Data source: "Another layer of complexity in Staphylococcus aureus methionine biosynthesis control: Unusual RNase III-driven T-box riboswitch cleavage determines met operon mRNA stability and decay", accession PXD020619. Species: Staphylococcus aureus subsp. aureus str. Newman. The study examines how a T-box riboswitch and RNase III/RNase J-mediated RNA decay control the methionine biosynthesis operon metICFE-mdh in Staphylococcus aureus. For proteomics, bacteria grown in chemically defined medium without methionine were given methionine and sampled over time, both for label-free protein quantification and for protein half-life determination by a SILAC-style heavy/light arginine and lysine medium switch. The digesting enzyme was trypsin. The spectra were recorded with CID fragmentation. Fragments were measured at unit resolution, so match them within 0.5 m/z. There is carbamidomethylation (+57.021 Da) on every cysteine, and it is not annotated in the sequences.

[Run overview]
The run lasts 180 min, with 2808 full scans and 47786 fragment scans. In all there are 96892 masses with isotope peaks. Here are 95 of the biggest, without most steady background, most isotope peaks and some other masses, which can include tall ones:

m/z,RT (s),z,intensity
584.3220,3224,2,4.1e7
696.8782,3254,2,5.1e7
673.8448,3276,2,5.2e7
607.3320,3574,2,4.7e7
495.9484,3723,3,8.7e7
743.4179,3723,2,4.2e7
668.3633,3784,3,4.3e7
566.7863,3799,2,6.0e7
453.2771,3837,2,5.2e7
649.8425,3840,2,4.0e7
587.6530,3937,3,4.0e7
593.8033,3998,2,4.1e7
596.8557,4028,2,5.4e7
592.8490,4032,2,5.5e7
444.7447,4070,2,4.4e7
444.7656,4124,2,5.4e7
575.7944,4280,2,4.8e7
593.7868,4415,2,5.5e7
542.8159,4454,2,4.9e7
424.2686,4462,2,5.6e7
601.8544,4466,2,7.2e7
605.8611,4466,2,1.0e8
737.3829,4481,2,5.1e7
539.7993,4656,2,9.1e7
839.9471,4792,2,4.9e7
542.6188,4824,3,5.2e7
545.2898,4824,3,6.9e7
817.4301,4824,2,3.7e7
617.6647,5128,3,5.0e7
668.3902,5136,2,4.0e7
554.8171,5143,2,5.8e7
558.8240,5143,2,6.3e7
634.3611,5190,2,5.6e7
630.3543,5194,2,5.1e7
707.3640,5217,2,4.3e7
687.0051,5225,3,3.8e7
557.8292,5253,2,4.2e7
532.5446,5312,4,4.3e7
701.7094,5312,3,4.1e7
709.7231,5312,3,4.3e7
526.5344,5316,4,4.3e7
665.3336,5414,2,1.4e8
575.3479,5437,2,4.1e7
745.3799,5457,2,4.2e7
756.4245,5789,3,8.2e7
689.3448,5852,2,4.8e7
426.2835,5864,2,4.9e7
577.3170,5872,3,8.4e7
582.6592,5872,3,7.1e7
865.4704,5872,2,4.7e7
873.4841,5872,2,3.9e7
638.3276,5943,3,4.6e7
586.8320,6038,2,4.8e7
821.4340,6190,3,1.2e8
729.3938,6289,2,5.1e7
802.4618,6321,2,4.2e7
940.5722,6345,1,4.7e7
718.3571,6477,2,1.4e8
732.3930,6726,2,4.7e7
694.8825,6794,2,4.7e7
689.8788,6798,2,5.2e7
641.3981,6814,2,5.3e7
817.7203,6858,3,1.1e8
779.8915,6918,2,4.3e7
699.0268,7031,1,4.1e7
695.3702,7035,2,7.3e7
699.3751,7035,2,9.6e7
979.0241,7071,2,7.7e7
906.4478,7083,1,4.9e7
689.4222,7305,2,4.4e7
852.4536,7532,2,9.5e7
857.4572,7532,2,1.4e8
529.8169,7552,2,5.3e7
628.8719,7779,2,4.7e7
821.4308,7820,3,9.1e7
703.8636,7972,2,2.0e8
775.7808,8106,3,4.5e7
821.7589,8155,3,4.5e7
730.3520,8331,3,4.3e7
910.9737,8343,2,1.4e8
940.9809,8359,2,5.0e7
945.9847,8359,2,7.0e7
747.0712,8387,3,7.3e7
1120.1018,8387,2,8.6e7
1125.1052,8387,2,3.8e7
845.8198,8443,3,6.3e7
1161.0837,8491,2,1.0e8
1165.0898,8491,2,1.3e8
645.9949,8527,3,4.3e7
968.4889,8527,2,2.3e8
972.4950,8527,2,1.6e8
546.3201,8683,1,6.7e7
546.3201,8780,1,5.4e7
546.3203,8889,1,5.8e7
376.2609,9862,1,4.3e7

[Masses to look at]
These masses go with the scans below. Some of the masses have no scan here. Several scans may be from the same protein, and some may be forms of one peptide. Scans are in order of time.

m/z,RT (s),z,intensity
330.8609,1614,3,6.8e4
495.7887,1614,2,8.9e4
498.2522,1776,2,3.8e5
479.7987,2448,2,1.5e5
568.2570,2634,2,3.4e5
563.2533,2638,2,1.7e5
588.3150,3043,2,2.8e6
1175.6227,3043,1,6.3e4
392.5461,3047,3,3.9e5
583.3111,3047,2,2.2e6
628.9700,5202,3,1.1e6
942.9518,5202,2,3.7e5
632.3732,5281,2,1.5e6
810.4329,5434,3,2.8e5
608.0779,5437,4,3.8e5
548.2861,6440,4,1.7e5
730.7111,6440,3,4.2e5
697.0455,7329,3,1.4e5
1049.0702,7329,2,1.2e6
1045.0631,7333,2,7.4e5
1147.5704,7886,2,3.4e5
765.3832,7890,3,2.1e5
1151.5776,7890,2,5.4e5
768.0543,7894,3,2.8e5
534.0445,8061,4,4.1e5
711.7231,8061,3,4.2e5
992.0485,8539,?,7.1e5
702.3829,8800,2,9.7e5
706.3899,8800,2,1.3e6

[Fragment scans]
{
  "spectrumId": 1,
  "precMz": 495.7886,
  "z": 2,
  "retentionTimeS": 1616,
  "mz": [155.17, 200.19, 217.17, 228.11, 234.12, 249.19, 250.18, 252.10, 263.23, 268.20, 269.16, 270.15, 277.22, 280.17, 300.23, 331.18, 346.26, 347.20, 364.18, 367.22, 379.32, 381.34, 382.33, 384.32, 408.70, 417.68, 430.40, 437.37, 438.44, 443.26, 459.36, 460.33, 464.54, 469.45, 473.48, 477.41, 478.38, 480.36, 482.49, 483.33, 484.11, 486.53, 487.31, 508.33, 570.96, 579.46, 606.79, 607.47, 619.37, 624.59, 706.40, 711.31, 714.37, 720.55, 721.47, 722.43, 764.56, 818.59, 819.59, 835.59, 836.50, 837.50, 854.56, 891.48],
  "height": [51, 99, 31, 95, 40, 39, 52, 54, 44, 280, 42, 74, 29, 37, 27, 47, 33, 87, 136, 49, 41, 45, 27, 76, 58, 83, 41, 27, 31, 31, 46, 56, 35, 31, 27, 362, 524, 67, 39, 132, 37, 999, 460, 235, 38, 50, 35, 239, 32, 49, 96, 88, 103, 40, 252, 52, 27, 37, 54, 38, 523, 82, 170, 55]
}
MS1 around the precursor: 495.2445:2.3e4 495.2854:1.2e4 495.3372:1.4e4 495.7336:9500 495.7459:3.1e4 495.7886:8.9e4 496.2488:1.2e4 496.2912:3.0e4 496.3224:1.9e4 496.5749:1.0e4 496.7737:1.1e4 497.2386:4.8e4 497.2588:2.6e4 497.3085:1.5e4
Proposed sequence: LR(+10.01)VEVNDK(+8.01), 99%
Matched peaks: 486.53 -> precursor-H2O++; 836.50 -> b7; 721.47 -> b6; 607.47 -> b5; 508.33 -> b4; 483.33 -> y4; 711.31 -> y6; 347.20 -> y6-H2O++; 837.50 -> b7 isotope; 384.32 -> y3; 270.15 -> y2; 480.36 -> a4; 722.43 -> b6 isotope; 155.17 -> y1; 579.46 -> a5; 367.22 -> y3-NH3; 263.23 -> b2-NH3; 379.32 -> b3; 280.17 -> b2

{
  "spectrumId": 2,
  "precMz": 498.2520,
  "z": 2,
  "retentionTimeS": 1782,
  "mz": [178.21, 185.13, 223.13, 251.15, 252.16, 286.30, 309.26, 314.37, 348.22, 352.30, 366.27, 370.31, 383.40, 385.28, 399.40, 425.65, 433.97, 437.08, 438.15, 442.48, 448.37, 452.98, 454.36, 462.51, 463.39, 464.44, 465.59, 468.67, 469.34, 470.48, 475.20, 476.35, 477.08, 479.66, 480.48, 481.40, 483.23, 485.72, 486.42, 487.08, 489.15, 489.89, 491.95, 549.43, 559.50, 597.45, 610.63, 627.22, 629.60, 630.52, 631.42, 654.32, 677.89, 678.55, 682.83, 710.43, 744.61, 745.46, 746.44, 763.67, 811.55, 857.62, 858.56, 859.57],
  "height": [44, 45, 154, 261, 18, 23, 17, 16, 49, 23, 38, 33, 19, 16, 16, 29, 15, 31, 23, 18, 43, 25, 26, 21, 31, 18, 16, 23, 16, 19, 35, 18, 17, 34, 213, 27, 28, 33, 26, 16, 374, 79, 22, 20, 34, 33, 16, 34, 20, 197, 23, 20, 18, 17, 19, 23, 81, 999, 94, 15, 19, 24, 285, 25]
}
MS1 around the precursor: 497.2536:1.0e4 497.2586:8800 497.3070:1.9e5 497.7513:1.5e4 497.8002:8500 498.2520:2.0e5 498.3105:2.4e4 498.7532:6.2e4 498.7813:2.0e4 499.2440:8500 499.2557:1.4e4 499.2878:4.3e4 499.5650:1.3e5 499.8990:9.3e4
Proposed sequence: HLDACITR(+10.01), 99%
Matched peaks: 745.46 -> y6; 489.15 -> precursor-H2O++; 858.56 -> y7; 251.15 -> b2; 630.52 -> y5; 223.13 -> a2; 746.44 -> y6 isotope; 348.22 -> b3-H2O; 185.13 -> y1; 366.27 -> b3; 559.50 -> y4; 597.45 -> b5; 859.57 -> y7 isotope; 631.42 -> y5 isotope; 286.30 -> y2; 710.43 -> b6

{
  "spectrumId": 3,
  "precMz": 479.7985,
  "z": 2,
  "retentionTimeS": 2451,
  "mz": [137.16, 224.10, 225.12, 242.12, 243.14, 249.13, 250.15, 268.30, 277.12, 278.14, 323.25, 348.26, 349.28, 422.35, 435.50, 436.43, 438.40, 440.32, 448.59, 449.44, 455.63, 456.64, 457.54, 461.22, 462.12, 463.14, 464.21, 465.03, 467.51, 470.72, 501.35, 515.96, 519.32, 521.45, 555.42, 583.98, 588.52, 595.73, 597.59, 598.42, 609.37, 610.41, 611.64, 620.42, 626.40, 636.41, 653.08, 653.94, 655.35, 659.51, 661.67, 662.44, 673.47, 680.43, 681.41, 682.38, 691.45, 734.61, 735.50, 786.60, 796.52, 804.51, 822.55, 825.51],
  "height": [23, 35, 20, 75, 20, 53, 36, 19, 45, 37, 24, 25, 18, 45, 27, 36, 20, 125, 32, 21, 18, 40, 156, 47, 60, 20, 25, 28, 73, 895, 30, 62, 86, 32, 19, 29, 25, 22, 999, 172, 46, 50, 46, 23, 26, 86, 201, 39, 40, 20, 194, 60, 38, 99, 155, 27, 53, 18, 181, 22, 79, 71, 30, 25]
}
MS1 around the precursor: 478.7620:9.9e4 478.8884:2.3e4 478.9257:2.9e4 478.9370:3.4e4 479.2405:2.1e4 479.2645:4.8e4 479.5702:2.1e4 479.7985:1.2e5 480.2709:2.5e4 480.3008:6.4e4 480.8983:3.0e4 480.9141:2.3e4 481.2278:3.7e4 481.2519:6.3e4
Proposed sequence: SK(+8.01)VDVPGLK(+8.01), 99%
Matched peaks: 470.72 -> precursor-H2O++; 735.50 -> y7; 636.41 -> y6; 519.32 -> b5-H2O; 804.51 -> b8; 691.45 -> b7; 422.35 -> y4; 673.47 -> b7-H2O; 224.10 -> b2; 521.45 -> y5; 323.25 -> b3; 137.16 -> y1-H2O; 786.60 -> b8-H2O; 438.40 -> b4; 268.30 -> y2

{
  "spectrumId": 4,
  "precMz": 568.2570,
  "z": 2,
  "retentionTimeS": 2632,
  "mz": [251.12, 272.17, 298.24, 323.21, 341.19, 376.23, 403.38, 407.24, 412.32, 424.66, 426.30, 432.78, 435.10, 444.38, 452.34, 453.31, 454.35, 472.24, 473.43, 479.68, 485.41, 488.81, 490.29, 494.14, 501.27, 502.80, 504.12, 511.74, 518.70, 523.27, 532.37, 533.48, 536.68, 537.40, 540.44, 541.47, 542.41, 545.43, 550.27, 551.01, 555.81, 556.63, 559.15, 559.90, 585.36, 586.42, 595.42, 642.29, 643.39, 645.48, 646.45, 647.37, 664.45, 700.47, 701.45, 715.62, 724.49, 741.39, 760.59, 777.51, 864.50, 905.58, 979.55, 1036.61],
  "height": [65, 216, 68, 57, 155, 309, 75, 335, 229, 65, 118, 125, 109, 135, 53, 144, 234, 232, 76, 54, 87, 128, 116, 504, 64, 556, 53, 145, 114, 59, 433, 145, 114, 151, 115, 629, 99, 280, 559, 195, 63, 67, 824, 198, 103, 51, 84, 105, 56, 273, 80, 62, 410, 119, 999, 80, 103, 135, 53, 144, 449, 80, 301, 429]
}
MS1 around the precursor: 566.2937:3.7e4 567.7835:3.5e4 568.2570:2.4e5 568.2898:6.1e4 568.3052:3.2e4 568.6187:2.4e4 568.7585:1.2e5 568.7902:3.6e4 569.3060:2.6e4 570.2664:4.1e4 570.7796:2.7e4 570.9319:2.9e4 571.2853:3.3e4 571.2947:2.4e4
Proposed sequence: VGDYCENR(+10.01)I, 99%
Matched peaks: 701.45 -> y5; 559.15 -> precursor-H2O++; 541.47 -> y4; 502.80 -> b8++; 864.50 -> y6; 1036.61 -> y8; 979.55 -> y7; 412.32 -> y3; 272.17 -> b3; 432.78 -> y6++; 490.29 -> y7++; 724.49 -> b6; 542.41 -> y4 isotope; 595.42 -> b5; 298.24 -> y2

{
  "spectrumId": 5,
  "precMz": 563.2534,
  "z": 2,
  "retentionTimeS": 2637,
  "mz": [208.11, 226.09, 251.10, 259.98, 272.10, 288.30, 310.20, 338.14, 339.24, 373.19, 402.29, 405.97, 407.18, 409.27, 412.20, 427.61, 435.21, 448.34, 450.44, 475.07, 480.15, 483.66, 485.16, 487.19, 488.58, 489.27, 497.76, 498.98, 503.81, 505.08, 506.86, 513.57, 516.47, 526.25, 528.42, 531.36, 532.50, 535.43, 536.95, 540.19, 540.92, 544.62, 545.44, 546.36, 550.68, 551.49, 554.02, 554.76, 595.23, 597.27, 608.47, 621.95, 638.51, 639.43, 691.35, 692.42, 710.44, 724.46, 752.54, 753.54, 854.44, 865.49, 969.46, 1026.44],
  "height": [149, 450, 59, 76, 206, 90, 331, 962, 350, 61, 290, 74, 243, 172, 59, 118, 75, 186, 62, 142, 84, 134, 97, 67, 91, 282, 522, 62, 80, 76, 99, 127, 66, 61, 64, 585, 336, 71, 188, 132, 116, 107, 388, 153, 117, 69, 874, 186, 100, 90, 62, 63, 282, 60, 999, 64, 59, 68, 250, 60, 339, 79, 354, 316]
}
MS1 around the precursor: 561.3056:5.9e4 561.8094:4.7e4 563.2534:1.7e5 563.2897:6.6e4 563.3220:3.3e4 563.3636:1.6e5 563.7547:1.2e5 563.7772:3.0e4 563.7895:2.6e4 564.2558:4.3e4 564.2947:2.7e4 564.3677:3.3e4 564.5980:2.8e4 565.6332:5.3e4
Relative to scan 4, this peptide measures about 10.01 Da lighter. The peaks in common include scan 4's b3 and b5. Moved by the same mass, divided by the ion's charge: that scan's b8++ to 497.76, y2 to 288.30, y3 to 402.29, y4 to 531.36, y5 to 691.35.
Proposed sequence: VGDYCENRI, 99%
Matched peaks: 691.35 -> y5; 554.02 -> precursor-H2O++; 531.36 -> y4; 497.76 -> b8++; 969.46 -> y7; 854.44 -> y6; 1026.44 -> y8; 402.29 -> y3; 407.18 -> a4; 272.10 -> b3; 595.23 -> b5; 485.16 -> y7++; 288.30 -> y2; 435.21 -> b4; 692.42 -> y5 isotope

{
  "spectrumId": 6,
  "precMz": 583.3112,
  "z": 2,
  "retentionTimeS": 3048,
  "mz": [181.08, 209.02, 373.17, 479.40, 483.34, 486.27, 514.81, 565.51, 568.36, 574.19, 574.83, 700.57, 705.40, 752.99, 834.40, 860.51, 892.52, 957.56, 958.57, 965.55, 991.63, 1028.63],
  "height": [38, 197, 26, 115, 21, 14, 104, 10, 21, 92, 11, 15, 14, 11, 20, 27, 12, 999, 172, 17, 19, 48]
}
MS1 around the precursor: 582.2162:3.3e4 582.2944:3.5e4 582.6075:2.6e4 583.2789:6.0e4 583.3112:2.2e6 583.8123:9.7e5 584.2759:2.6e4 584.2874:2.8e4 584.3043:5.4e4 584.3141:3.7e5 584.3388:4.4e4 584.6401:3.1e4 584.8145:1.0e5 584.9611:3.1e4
Proposed sequence: HAPCDVLVVR, 99%
Matched peaks: 957.56 -> y8; 209.02 -> b2; 958.57 -> y8 isotope; 479.40 -> y8++; 514.81 -> y9++; 574.19 -> precursor-H2O++; 1028.63 -> y9; 181.08 -> a2; 860.51 -> y7; 373.17 -> y3; 568.36 -> y5-NH3; 991.63 -> b9; 892.52 -> b8

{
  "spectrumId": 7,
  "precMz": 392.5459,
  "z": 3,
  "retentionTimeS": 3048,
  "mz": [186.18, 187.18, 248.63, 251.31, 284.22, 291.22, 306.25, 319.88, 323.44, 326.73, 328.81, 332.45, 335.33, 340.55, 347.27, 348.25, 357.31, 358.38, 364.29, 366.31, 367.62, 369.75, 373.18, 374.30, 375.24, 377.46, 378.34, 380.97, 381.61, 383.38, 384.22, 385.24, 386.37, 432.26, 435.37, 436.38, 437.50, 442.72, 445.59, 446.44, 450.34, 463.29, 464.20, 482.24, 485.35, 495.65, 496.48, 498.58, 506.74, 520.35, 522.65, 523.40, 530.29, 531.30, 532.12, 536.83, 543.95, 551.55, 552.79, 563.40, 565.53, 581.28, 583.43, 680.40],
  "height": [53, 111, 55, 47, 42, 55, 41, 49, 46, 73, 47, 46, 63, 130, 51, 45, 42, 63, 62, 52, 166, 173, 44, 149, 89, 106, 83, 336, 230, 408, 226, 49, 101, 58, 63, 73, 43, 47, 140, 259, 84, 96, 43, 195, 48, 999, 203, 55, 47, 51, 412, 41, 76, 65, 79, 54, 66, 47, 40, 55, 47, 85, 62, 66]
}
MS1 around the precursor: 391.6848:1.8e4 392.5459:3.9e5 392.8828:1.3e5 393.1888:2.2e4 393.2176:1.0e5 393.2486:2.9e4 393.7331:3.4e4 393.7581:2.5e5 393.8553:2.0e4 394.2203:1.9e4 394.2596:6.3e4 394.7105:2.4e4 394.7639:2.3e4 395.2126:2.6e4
Proposed sequence: HAPCDVLVVR(+10.01), 95%
Matched peaks: 383.38 -> y3; 340.55 -> b6++; 581.28 -> b5; 680.40 -> b6; 284.22 -> y2; 306.25 -> b3

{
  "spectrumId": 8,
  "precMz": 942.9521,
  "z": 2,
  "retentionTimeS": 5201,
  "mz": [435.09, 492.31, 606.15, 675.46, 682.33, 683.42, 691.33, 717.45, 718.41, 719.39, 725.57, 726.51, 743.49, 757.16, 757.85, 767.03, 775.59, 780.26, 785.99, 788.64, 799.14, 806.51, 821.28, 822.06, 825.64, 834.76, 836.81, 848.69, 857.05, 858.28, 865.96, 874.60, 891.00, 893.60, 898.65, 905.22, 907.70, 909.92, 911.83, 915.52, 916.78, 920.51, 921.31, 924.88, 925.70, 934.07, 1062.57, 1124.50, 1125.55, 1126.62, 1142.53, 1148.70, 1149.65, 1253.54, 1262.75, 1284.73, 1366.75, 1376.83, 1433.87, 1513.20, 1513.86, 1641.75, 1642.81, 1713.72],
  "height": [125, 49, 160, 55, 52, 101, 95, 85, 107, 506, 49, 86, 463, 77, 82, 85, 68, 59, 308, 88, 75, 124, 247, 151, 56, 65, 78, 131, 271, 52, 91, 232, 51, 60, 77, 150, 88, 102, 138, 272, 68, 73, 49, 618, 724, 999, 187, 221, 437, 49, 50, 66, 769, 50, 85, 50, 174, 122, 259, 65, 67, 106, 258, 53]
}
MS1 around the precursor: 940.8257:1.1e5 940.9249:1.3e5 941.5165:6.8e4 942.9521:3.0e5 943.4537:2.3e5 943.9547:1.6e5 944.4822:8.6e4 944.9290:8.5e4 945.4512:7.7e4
Proposed sequence: QGEHGNISFGDQLFEAK(+8.01), 99%
Matched peaks: 934.07 -> precursor-H2O++; 1149.65 -> y10; 719.39 -> b7-NH3; 743.49 -> y6; 1125.55 -> b11-NH3; 785.99 -> y14++; 915.52 -> y8; 1433.87 -> y13; 1642.81 -> b15-NH3; 1124.50 -> b11-H2O; 1062.57 -> y9; 1366.75 -> b13-NH3; 606.15 -> b6-NH3; 435.09 -> b4-NH3; 806.51 -> b8-NH3; 1376.83 -> y12; 718.41 -> b7-H2O; 1641.75 -> b15-H2O; 865.96 -> b16++; 726.51 -> y6-NH3; 1262.75 -> y11; 717.45 -> y13++; 898.65 -> y8-NH3; 1513.86 -> b14-NH3; 1713.72 -> b16-NH3; 1142.53 -> b11; 1253.54 -> b12-NH3; 1126.62 -> b11-NH3 isotope; 492.31 -> b5-NH3; 725.57 -> y6-H2O

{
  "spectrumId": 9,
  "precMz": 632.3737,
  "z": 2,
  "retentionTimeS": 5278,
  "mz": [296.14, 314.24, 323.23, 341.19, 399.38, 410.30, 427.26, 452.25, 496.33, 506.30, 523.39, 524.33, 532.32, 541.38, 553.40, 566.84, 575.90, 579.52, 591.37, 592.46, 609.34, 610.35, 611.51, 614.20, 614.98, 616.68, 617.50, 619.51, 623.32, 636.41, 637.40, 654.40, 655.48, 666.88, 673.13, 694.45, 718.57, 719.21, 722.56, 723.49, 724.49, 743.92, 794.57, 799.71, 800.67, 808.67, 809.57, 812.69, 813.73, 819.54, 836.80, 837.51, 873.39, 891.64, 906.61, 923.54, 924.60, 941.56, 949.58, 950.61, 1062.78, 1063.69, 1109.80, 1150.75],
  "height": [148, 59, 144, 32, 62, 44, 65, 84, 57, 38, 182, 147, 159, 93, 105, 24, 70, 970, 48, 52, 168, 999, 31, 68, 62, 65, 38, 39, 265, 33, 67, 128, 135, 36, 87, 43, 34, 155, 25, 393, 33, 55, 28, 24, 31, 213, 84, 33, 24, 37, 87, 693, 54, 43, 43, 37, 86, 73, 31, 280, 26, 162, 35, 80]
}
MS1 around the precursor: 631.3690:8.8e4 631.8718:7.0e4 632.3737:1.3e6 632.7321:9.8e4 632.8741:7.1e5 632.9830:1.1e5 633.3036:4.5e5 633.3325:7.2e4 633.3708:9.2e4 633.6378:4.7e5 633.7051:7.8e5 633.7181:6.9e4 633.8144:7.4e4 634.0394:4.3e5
Proposed sequence: ISLLNIGTEPAK(+8.01), 99%
Matched peaks: 610.35 -> y6; 837.51 -> y8; 723.49 -> y7; 950.61 -> y9; 623.32 -> precursor-H2O++; 523.39 -> b5-H2O; 1063.69 -> y10; 532.32 -> y10++; 296.14 -> b3-H2O; 323.23 -> y3; 654.40 -> b6; 553.40 -> y5; 541.38 -> b5; 924.60 -> b9-NH3; 452.25 -> y4; 1150.75 -> y11; 941.56 -> b9; 575.90 -> y11++; 637.40 -> b6-NH3; 427.26 -> b4; 399.38 -> a4; 314.24 -> b3; 592.46 -> y6-H2O; 694.45 -> b7-NH3; 923.54 -> b9-H2O; 819.54 -> y8-H2O; 1109.80 -> b11; 724.49 -> y7 isotope; 636.41 -> b6-H2O; 611.51 -> y6 isotope; 794.57 -> b8-H2O

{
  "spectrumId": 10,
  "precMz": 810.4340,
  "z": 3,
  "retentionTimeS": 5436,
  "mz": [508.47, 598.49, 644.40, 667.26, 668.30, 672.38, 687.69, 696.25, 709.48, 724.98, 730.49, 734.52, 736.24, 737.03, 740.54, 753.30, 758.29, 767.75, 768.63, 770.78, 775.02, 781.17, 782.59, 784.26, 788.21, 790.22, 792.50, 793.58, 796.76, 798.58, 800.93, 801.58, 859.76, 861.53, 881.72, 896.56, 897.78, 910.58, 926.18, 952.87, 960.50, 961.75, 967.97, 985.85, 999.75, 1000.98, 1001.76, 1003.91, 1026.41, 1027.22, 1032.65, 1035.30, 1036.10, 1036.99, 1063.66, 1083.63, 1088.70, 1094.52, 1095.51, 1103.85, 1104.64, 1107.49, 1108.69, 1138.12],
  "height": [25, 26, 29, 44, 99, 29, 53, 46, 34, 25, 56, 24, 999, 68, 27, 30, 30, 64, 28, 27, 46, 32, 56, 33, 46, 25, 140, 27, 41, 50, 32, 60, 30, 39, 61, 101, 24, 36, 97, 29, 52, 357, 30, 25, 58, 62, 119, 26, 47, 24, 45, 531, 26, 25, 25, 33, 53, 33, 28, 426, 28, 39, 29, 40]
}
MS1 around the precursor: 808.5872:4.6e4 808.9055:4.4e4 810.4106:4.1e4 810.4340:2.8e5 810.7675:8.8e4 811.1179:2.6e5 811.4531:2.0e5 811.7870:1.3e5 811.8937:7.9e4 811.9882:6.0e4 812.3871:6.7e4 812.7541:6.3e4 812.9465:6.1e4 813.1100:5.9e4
Proposed sequence: SK(+8.01)HFAEELLNGYK(+8.01)EVATNAGVK(+8.01), 99%
Matched peaks: 736.24 -> y20+++; 1035.30 -> y19++; 1103.85 -> y20++; 961.75 -> y18++; 896.56 -> y9; 668.30 -> y7; 926.18 -> y17++; 1032.65 -> y10; 1063.66 -> b9; 508.47 -> b4

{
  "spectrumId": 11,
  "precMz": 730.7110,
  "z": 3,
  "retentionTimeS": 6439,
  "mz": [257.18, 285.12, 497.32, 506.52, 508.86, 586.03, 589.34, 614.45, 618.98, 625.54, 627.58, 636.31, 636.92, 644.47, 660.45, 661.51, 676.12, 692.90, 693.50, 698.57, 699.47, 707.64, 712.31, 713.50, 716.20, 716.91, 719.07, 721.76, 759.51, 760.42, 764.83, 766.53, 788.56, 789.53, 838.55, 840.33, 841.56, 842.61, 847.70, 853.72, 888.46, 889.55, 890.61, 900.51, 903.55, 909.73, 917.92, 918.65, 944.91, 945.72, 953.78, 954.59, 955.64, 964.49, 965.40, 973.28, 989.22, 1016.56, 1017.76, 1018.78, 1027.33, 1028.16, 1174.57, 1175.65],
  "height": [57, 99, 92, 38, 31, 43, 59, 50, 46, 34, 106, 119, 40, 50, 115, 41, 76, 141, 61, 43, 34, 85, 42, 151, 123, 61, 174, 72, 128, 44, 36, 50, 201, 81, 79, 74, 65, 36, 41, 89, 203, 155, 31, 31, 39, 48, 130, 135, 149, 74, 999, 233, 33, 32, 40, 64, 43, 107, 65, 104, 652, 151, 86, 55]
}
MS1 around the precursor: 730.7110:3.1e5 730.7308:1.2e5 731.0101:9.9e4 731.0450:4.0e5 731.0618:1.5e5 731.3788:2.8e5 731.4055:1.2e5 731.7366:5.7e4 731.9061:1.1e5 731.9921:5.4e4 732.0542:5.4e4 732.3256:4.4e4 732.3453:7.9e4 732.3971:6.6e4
Proposed sequence: HFAEELLNGYKEVATNAGVK, 99%
Matched peaks: 953.78 -> y18++; 1027.33 -> y19++; 888.46 -> y9; 917.92 -> y17++; 759.51 -> y8; 716.20 -> b12++; 636.31 -> y18+++; 660.45 -> y7; 1016.56 -> y10; 285.12 -> b2; 853.72 -> y16++; 1174.57 -> b10; 840.33 -> b7; 1017.76 -> y10 isotope; 589.34 -> y6; 257.18 -> a2; 1175.65 -> b10 isotope; 618.98 -> y12++; 760.42 -> y8 isotope; 661.51 -> y7 isotope; 508.86 -> y10++

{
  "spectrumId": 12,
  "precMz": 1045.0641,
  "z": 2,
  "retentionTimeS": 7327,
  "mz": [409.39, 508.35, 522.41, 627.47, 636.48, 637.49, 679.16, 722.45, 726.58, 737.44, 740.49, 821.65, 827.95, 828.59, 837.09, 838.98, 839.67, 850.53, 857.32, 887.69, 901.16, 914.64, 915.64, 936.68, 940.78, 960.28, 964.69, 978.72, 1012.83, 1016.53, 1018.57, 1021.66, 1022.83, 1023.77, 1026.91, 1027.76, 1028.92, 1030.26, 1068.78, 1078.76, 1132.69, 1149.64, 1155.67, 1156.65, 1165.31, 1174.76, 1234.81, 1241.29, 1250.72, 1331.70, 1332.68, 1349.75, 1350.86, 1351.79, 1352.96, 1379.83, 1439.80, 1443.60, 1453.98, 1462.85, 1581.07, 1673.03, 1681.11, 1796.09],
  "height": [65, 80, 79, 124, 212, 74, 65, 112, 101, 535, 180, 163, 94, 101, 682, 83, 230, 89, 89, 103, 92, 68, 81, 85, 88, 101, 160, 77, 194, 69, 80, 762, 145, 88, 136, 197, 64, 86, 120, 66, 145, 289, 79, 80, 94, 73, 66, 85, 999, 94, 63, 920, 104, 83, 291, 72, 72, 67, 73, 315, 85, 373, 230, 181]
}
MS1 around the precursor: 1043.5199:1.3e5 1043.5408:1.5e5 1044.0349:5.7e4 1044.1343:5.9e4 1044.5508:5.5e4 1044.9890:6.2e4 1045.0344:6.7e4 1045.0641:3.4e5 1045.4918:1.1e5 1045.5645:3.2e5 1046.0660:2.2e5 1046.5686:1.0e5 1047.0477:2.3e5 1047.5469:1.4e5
Proposed sequence: SDITPIIVTQGNITNLDFK, 99%
Matched peaks: 1250.72 -> y11; 1349.75 -> y12; 1021.66 -> y9; 837.09 -> y15++; 737.44 -> y6; 1673.03 -> y15; 1462.85 -> y13; 1352.96 -> b13; 1149.64 -> y10; 1681.11 -> b16; 839.67 -> b8; 636.48 -> y5; 1796.09 -> b17; 740.49 -> b7; 821.65 -> b8-H2O; 964.69 -> y8; 1022.83 -> y9 isotope; 1132.69 -> y10-NH3; 627.47 -> b6; 1068.78 -> b10; 722.45 -> b7-H2O; 1350.86 -> y12 isotope; 887.69 -> y16++; 850.53 -> y7; 940.78 -> b9; 522.41 -> y4; 637.49 -> y5 isotope; 1453.98 -> b14; 409.39 -> y3

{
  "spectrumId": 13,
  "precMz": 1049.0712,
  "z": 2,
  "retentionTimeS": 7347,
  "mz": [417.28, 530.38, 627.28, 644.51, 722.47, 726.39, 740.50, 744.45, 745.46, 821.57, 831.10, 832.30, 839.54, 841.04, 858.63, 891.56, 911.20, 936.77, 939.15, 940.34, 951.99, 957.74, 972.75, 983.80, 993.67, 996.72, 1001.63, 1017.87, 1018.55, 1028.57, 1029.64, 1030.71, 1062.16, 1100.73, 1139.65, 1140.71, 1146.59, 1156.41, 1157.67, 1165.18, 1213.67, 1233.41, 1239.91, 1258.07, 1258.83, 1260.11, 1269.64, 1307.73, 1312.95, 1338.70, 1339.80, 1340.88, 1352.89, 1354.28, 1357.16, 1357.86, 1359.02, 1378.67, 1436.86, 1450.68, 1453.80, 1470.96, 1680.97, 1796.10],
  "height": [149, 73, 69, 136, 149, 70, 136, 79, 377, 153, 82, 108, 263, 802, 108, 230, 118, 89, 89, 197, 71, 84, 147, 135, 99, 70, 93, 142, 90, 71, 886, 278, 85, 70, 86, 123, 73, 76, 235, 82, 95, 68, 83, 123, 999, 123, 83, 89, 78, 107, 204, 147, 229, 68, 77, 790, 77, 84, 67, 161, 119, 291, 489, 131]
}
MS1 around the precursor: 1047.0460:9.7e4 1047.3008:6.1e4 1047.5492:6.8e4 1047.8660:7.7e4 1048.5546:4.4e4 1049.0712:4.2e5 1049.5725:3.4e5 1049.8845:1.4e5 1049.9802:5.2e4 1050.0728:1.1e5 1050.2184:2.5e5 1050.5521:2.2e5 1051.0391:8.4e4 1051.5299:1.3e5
Compared with scan 12, the neutral mass is about 8.01 Da heavier. The peaks in common include that scan's b7, b8, b13, b14 and b17. Moved by the same mass: scan 12's y4 to 530.38, y5 to 644.51, y6 to 745.46, y7 to 858.63, y8 to 972.75.
Proposed sequence: SDITPIIVTQGNITNLDFK(+8.01), 99%
Matched peaks: 1258.83 -> y11; 1029.64 -> y9; 841.04 -> y15++; 1357.86 -> y12; 1680.97 -> y15 or b16; 745.46 -> y6; 1470.96 -> y13; 1030.71 -> y9 isotope; 839.54 -> b8; 1157.67 -> y10; 891.56 -> y16++; 1352.89 -> b13; 1339.80 -> y12-H2O; 821.57 -> b8-H2O; 722.47 -> b7-H2O; 417.28 -> b4 or y3; 1340.88 -> y12-H2O isotope; 972.75 -> y8; 644.51 -> y5; 740.50 -> b7; 1796.10 -> b17; 1140.71 -> y10-NH3; 1453.80 -> b14; 858.63 -> y7; 1139.65 -> y10-H2O; 1239.91 -> b12; 1359.02 -> y12 isotope; 530.38 -> y4; 996.72 -> y18-H2O++; 1436.86 -> b14-NH3

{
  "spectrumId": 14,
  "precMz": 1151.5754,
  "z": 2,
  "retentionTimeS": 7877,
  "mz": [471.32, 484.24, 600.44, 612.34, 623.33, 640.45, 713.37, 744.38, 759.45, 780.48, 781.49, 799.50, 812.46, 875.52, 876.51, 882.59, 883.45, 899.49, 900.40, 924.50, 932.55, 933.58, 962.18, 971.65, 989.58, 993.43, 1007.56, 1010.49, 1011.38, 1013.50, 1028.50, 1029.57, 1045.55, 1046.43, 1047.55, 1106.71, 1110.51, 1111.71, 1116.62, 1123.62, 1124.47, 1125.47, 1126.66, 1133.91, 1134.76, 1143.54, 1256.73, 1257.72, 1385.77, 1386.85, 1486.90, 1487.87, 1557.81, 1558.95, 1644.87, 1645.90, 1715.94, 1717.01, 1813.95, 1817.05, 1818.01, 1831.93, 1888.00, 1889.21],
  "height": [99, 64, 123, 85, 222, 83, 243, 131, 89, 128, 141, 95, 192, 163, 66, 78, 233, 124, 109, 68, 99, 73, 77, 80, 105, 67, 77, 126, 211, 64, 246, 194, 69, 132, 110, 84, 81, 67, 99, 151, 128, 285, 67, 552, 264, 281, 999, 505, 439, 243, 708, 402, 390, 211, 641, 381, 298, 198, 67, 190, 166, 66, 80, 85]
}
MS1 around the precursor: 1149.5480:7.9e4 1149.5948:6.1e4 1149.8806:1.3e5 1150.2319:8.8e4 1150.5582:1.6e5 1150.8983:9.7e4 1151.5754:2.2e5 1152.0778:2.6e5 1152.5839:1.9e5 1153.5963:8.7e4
Proposed sequence: QSQAATASATELPYAVLEAMGGK(+8.01), 99%
Matched peaks: 1256.73 -> y12; 1486.90 -> y14; 1644.87 -> y16; 1257.72 -> y12 isotope; 1385.77 -> y13; 1487.87 -> y14 isotope; 1557.81 -> y15; 1645.90 -> y16 isotope; 1715.94 -> y17; 1143.54 -> y11; 1028.50 -> b11-H2O; 713.37 -> y7; 1386.85 -> y13 isotope; 883.45 -> y9; 1558.95 -> y15 isotope; 1717.01 -> y17 isotope; 812.46 -> y8; 1817.05 -> y18; 1818.01 -> y18 isotope; 1046.43 -> b11; 744.38 -> y14++; 899.49 -> b10-H2O; 600.44 -> y6; 1047.55 -> b11 isotope; 471.32 -> y5; 799.50 -> b9-NH3; 640.45 -> b7-H2O; 1888.00 -> y19; 1813.95 -> b18-H2O; 1831.93 -> b18

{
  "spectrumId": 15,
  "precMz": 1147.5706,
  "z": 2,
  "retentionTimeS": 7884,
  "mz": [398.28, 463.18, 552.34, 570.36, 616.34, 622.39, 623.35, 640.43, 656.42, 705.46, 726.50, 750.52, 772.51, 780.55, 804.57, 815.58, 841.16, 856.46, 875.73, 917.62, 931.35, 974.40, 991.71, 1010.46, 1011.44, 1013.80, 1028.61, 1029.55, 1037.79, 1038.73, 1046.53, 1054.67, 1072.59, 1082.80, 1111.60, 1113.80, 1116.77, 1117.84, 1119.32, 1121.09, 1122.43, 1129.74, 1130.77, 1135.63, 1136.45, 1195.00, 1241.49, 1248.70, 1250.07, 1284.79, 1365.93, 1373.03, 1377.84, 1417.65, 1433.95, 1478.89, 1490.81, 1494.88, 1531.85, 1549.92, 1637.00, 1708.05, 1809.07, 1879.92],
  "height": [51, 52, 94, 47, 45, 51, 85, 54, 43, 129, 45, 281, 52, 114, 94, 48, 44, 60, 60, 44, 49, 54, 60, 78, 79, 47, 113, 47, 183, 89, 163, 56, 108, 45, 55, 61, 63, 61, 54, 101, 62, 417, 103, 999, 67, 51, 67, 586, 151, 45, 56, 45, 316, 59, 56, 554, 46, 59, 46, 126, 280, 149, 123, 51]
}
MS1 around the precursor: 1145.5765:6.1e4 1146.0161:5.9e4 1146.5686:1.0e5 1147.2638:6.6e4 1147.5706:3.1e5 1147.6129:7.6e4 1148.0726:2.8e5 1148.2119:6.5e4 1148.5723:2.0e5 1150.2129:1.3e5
Against scan 14, the neutral mass is about 8.01 Da lighter. Recurring here: scan 14's b11. Moved by the same mass: that scan's y7 to 705.46, y8 to 804.57, y9 to 875.73, y11 to 1135.63, y12 to 1248.70.
Proposed sequence: QSQAATASATELPYAVLEAMGGK, 99%
Matched peaks: 1135.63 -> y11; 1248.70 -> y12; 1478.89 -> y14; 1377.84 -> y13; 1637.00 -> y16; 1046.53 -> b11; 1708.05 -> y17; 705.46 -> y7; 1549.92 -> y15; 1809.07 -> y18; 1028.61 -> b11-H2O; 804.57 -> y8; 1136.45 -> y11 isotope; 875.73 -> y9; 640.43 -> b7-H2O; 398.28 -> b4-NH3; 1879.92 -> y19; 570.36 -> b6-NH3; 1531.85 -> y15-H2O; 1490.81 -> b15; 917.62 -> b10

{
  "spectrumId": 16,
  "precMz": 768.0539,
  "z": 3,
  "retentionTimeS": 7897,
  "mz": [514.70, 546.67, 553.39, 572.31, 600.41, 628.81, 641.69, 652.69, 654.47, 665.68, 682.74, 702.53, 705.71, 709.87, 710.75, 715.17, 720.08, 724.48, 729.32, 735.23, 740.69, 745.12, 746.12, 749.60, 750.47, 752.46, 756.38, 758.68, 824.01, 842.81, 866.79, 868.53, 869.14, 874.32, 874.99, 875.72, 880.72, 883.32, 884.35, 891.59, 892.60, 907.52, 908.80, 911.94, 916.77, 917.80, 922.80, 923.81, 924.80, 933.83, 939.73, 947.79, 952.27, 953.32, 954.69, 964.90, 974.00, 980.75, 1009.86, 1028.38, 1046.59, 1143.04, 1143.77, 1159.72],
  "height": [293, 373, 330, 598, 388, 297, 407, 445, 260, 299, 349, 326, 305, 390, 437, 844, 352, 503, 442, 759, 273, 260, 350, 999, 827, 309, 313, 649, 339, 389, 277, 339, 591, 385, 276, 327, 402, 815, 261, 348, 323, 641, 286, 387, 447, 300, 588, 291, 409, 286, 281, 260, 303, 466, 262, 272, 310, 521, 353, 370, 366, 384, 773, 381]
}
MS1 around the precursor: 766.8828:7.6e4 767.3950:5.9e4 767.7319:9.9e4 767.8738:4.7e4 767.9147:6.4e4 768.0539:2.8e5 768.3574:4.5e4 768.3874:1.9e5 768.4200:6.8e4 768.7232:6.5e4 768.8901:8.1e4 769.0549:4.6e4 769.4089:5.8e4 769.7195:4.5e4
Proposed sequence: QSQAATASATELPYAVLEAMGGK(+8.01), 55%
Matched peaks: 1143.77 -> y11; 572.31 -> y11++; 916.77 -> b18++; 710.75 -> b14++; 600.41 -> y6; 1159.72 -> b12; 1046.59 -> y10 or b11; 746.12 -> b15++; 952.27 -> b19++; 628.81 -> b13++ or y12++

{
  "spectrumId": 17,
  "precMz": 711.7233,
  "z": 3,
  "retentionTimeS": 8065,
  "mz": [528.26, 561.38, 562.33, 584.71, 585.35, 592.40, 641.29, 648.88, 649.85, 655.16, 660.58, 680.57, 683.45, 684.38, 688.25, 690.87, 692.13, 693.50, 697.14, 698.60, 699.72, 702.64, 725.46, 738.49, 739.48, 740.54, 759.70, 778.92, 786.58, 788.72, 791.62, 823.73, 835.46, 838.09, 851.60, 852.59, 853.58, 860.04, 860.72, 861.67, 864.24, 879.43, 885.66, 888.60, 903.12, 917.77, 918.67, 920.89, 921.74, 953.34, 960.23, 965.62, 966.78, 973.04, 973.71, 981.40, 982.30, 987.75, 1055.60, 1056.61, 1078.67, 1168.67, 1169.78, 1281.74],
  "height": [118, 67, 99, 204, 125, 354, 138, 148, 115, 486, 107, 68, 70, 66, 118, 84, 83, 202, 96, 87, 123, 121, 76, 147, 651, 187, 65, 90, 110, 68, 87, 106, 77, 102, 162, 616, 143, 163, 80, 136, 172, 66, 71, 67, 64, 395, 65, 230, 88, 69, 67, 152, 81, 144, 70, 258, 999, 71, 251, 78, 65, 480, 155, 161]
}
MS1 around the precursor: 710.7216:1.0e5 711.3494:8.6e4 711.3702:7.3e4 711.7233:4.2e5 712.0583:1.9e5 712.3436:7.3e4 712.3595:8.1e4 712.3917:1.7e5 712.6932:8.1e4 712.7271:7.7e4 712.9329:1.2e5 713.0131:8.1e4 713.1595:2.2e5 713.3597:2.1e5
Proposed sequence: AVEDFK(+8.01)DLEIILFGDEK(+8.01)K(+8.01), 99%
Matched peaks: 982.30 -> y16++; 739.48 -> y6; 852.59 -> y7; 655.16 -> y16+++; 1168.67 -> b10; 917.77 -> y15++; 592.40 -> y5; 1055.60 -> b9; 740.54 -> y6 isotope; 860.04 -> y14++; 1281.74 -> b11; 1169.78 -> b10 isotope; 965.62 -> y8; 853.58 -> y7 isotope; 641.29 -> b11++; 528.26 -> b9++; 786.58 -> y13++; 562.33 -> b5; 966.78 -> y8 isotope; 1056.61 -> b9 isotope; 835.46 -> y7-NH3; 1078.67 -> y9

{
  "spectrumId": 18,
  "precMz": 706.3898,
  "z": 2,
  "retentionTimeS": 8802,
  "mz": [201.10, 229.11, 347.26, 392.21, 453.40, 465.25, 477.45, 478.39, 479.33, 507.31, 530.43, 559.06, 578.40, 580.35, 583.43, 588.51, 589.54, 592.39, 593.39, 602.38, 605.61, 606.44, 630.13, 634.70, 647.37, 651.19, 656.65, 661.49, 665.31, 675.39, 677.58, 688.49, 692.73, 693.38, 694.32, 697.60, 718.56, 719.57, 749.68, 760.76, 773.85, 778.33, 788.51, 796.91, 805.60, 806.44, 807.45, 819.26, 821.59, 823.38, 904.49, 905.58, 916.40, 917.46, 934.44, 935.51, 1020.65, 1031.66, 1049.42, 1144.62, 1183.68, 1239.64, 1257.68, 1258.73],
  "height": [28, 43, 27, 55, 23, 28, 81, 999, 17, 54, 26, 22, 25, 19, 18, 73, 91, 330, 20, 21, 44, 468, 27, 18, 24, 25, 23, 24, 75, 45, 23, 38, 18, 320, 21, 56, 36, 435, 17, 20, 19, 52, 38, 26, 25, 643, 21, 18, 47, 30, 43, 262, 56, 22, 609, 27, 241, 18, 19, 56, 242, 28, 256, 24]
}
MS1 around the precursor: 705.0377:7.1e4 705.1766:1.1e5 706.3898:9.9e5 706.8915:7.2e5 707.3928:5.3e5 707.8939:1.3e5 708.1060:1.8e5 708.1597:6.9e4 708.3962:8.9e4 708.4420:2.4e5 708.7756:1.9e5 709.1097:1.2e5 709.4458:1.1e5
Proposed sequence: DIYDWLQPLLK(+8.01), 99%
Matched peaks: 478.39 -> y4; 806.44 -> b6; 934.44 -> b7; 606.44 -> y5; 719.57 -> y6; 592.39 -> y9++; 693.38 -> b5; 905.58 -> y7; 1257.68 -> b10; 1183.68 -> y9; 1020.65 -> y8; 589.54 -> y5-NH3; 665.31 -> a5; 916.40 -> b7-H2O; 1144.62 -> b9; 697.60 -> precursor-H2O++; 392.21 -> b3; 507.31 -> b4; 675.39 -> b5-H2O; 229.11 -> b2; 788.51 -> b6-H2O; 201.10 -> a2; 1239.64 -> b10-H2O; 935.51 -> b7 isotope; 1258.73 -> b10 isotope; 453.40 -> y7++; 694.32 -> b5 isotope; 807.45 -> b6 isotope

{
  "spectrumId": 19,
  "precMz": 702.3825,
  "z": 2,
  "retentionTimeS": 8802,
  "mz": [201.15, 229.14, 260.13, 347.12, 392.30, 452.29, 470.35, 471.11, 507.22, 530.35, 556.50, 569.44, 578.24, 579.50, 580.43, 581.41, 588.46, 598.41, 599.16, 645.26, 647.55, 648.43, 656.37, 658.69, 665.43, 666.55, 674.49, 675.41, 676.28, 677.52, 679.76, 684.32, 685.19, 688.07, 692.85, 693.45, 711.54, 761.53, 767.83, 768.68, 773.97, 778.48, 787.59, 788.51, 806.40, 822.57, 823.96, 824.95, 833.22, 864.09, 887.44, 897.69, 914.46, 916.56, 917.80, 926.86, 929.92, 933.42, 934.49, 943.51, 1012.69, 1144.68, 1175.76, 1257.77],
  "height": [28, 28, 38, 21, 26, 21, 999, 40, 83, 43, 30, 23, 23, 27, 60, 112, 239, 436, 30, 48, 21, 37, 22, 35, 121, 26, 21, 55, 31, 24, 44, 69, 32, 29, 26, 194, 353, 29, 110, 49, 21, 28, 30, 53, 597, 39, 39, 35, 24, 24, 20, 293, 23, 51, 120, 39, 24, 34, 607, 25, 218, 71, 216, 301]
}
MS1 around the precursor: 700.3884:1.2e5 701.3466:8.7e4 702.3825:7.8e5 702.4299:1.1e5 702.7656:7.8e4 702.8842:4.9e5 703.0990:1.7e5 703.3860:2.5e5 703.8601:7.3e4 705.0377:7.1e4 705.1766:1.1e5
Relative to scan 18, this peptide measures about 8.01 Da lighter. The peaks in common include scan 18's b2, b3, b4, b6, b7, b9 and b10. Shifted by that mass: that scan's y4 to 470.35, y5 to 598.41, y6 to 711.54, y7 to 897.69, y8 to 1012.69.
Proposed sequence: DIYDWLQPLLK, 99%
Matched peaks: 470.35 -> y4; 934.49 -> b7; 806.40 -> b6; 598.41 -> y5; 711.54 -> y6; 1257.77 -> b10; 897.69 -> y7; 588.46 -> y9++; 1012.69 -> y8; 1175.76 -> y9; 665.43 -> a5; 581.41 -> y5-NH3; 507.22 -> b4; 1144.68 -> b9; 580.43 -> y5-H2O; 675.41 -> b5-H2O; 788.51 -> b6-H2O; 916.56 -> b7-H2O; 676.28 -> b5-H2O isotope; 778.48 -> a6; 201.15 -> a2; 229.14 -> b2; 392.30 -> b3

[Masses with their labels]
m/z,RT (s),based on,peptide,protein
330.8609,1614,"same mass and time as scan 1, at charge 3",LR(+10.01)VEVNDK(+8.01),ptsG
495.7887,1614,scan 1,LR(+10.01)VEVNDK(+8.01),ptsG
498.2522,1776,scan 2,HLDACITR(+10.01),ptsG (or a close relative)
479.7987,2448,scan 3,SK(+8.01)VDVPGLK(+8.01),ptsG
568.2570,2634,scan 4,VGDYCENR(+10.01)I,pabA
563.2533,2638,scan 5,VGDYCENRI,pabA
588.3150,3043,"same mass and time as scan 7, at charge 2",HAPCDVLVVR(+10.01),SAV1710
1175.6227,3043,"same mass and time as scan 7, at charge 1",HAPCDVLVVR(+10.01),SAV1710
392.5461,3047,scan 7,HAPCDVLVVR(+10.01),SAV1710
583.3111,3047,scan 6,HAPCDVLVVR,SAV1710
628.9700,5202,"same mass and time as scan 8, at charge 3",QGEHGNISFGDQLFEAK(+8.01),ptsG
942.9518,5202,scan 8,QGEHGNISFGDQLFEAK(+8.01),ptsG
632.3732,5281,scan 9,ISLLNIGTEPAK(+8.01),plsX
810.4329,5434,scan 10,SK(+8.01)HFAEELLNGYK(+8.01)EVATNAGVK(+8.01),SAV1710
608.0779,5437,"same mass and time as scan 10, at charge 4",SK(+8.01)HFAEELLNGYK(+8.01)EVATNAGVK(+8.01),SAV1710
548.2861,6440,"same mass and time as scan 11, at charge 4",HFAEELLNGYKEVATNAGVK,SAV1710
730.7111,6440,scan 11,HFAEELLNGYKEVATNAGVK,SAV1710
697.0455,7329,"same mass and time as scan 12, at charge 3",SDITPIIVTQGNITNLDFK,ptsG
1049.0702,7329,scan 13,SDITPIIVTQGNITNLDFK(+8.01),ptsG
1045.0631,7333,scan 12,SDITPIIVTQGNITNLDFK,ptsG
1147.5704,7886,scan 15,QSQAATASATELPYAVLEAMGGK,ptsG
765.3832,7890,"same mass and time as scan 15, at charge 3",QSQAATASATELPYAVLEAMGGK,ptsG
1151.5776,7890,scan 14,QSQAATASATELPYAVLEAMGGK(+8.01),ptsG
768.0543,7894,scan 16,QSQAATASATELPYAVLEAMGGK(+8.01) (uncertain),"ptsG, if the peptide is right"
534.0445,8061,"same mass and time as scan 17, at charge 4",AVEDFK(+8.01)DLEIILFGDEK(+8.01)K(+8.01),plsX
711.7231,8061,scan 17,AVEDFK(+8.01)DLEIILFGDEK(+8.01)K(+8.01),plsX
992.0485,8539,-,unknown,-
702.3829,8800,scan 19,DIYDWLQPLLK,Disulfide oxidoreductase (A0A0H3KBR1)
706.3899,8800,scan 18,DIYDWLQPLLK(+8.01),Disulfide oxidoreductase (A0A0H3KBR1)

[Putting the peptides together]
- Scans 1, 2, 3, 8, 12, 13, 14 and 15: 6 peptides of PTS system glucose-specific EIICBA component (ptsG, A6QDH3). These scans cover residues 416-438, 443-467 and 646-681 of its 681 residues. 1 of the peptides could also come from a close relative. Scan 16 may belong here too.
- Scans 6, 7, 10 and 11: 3 peptides of Putative universal stress protein SAV1710 (SAV1710, Q99TF3). These scans cover residues 60-81 and 134-143 of its 166 residues.
- Scans 9 and 17: 2 peptides of Phosphate acyltransferase (plsX, A6QGC9). These scans cover residues 25-42 and 170-181 of its 328 residues.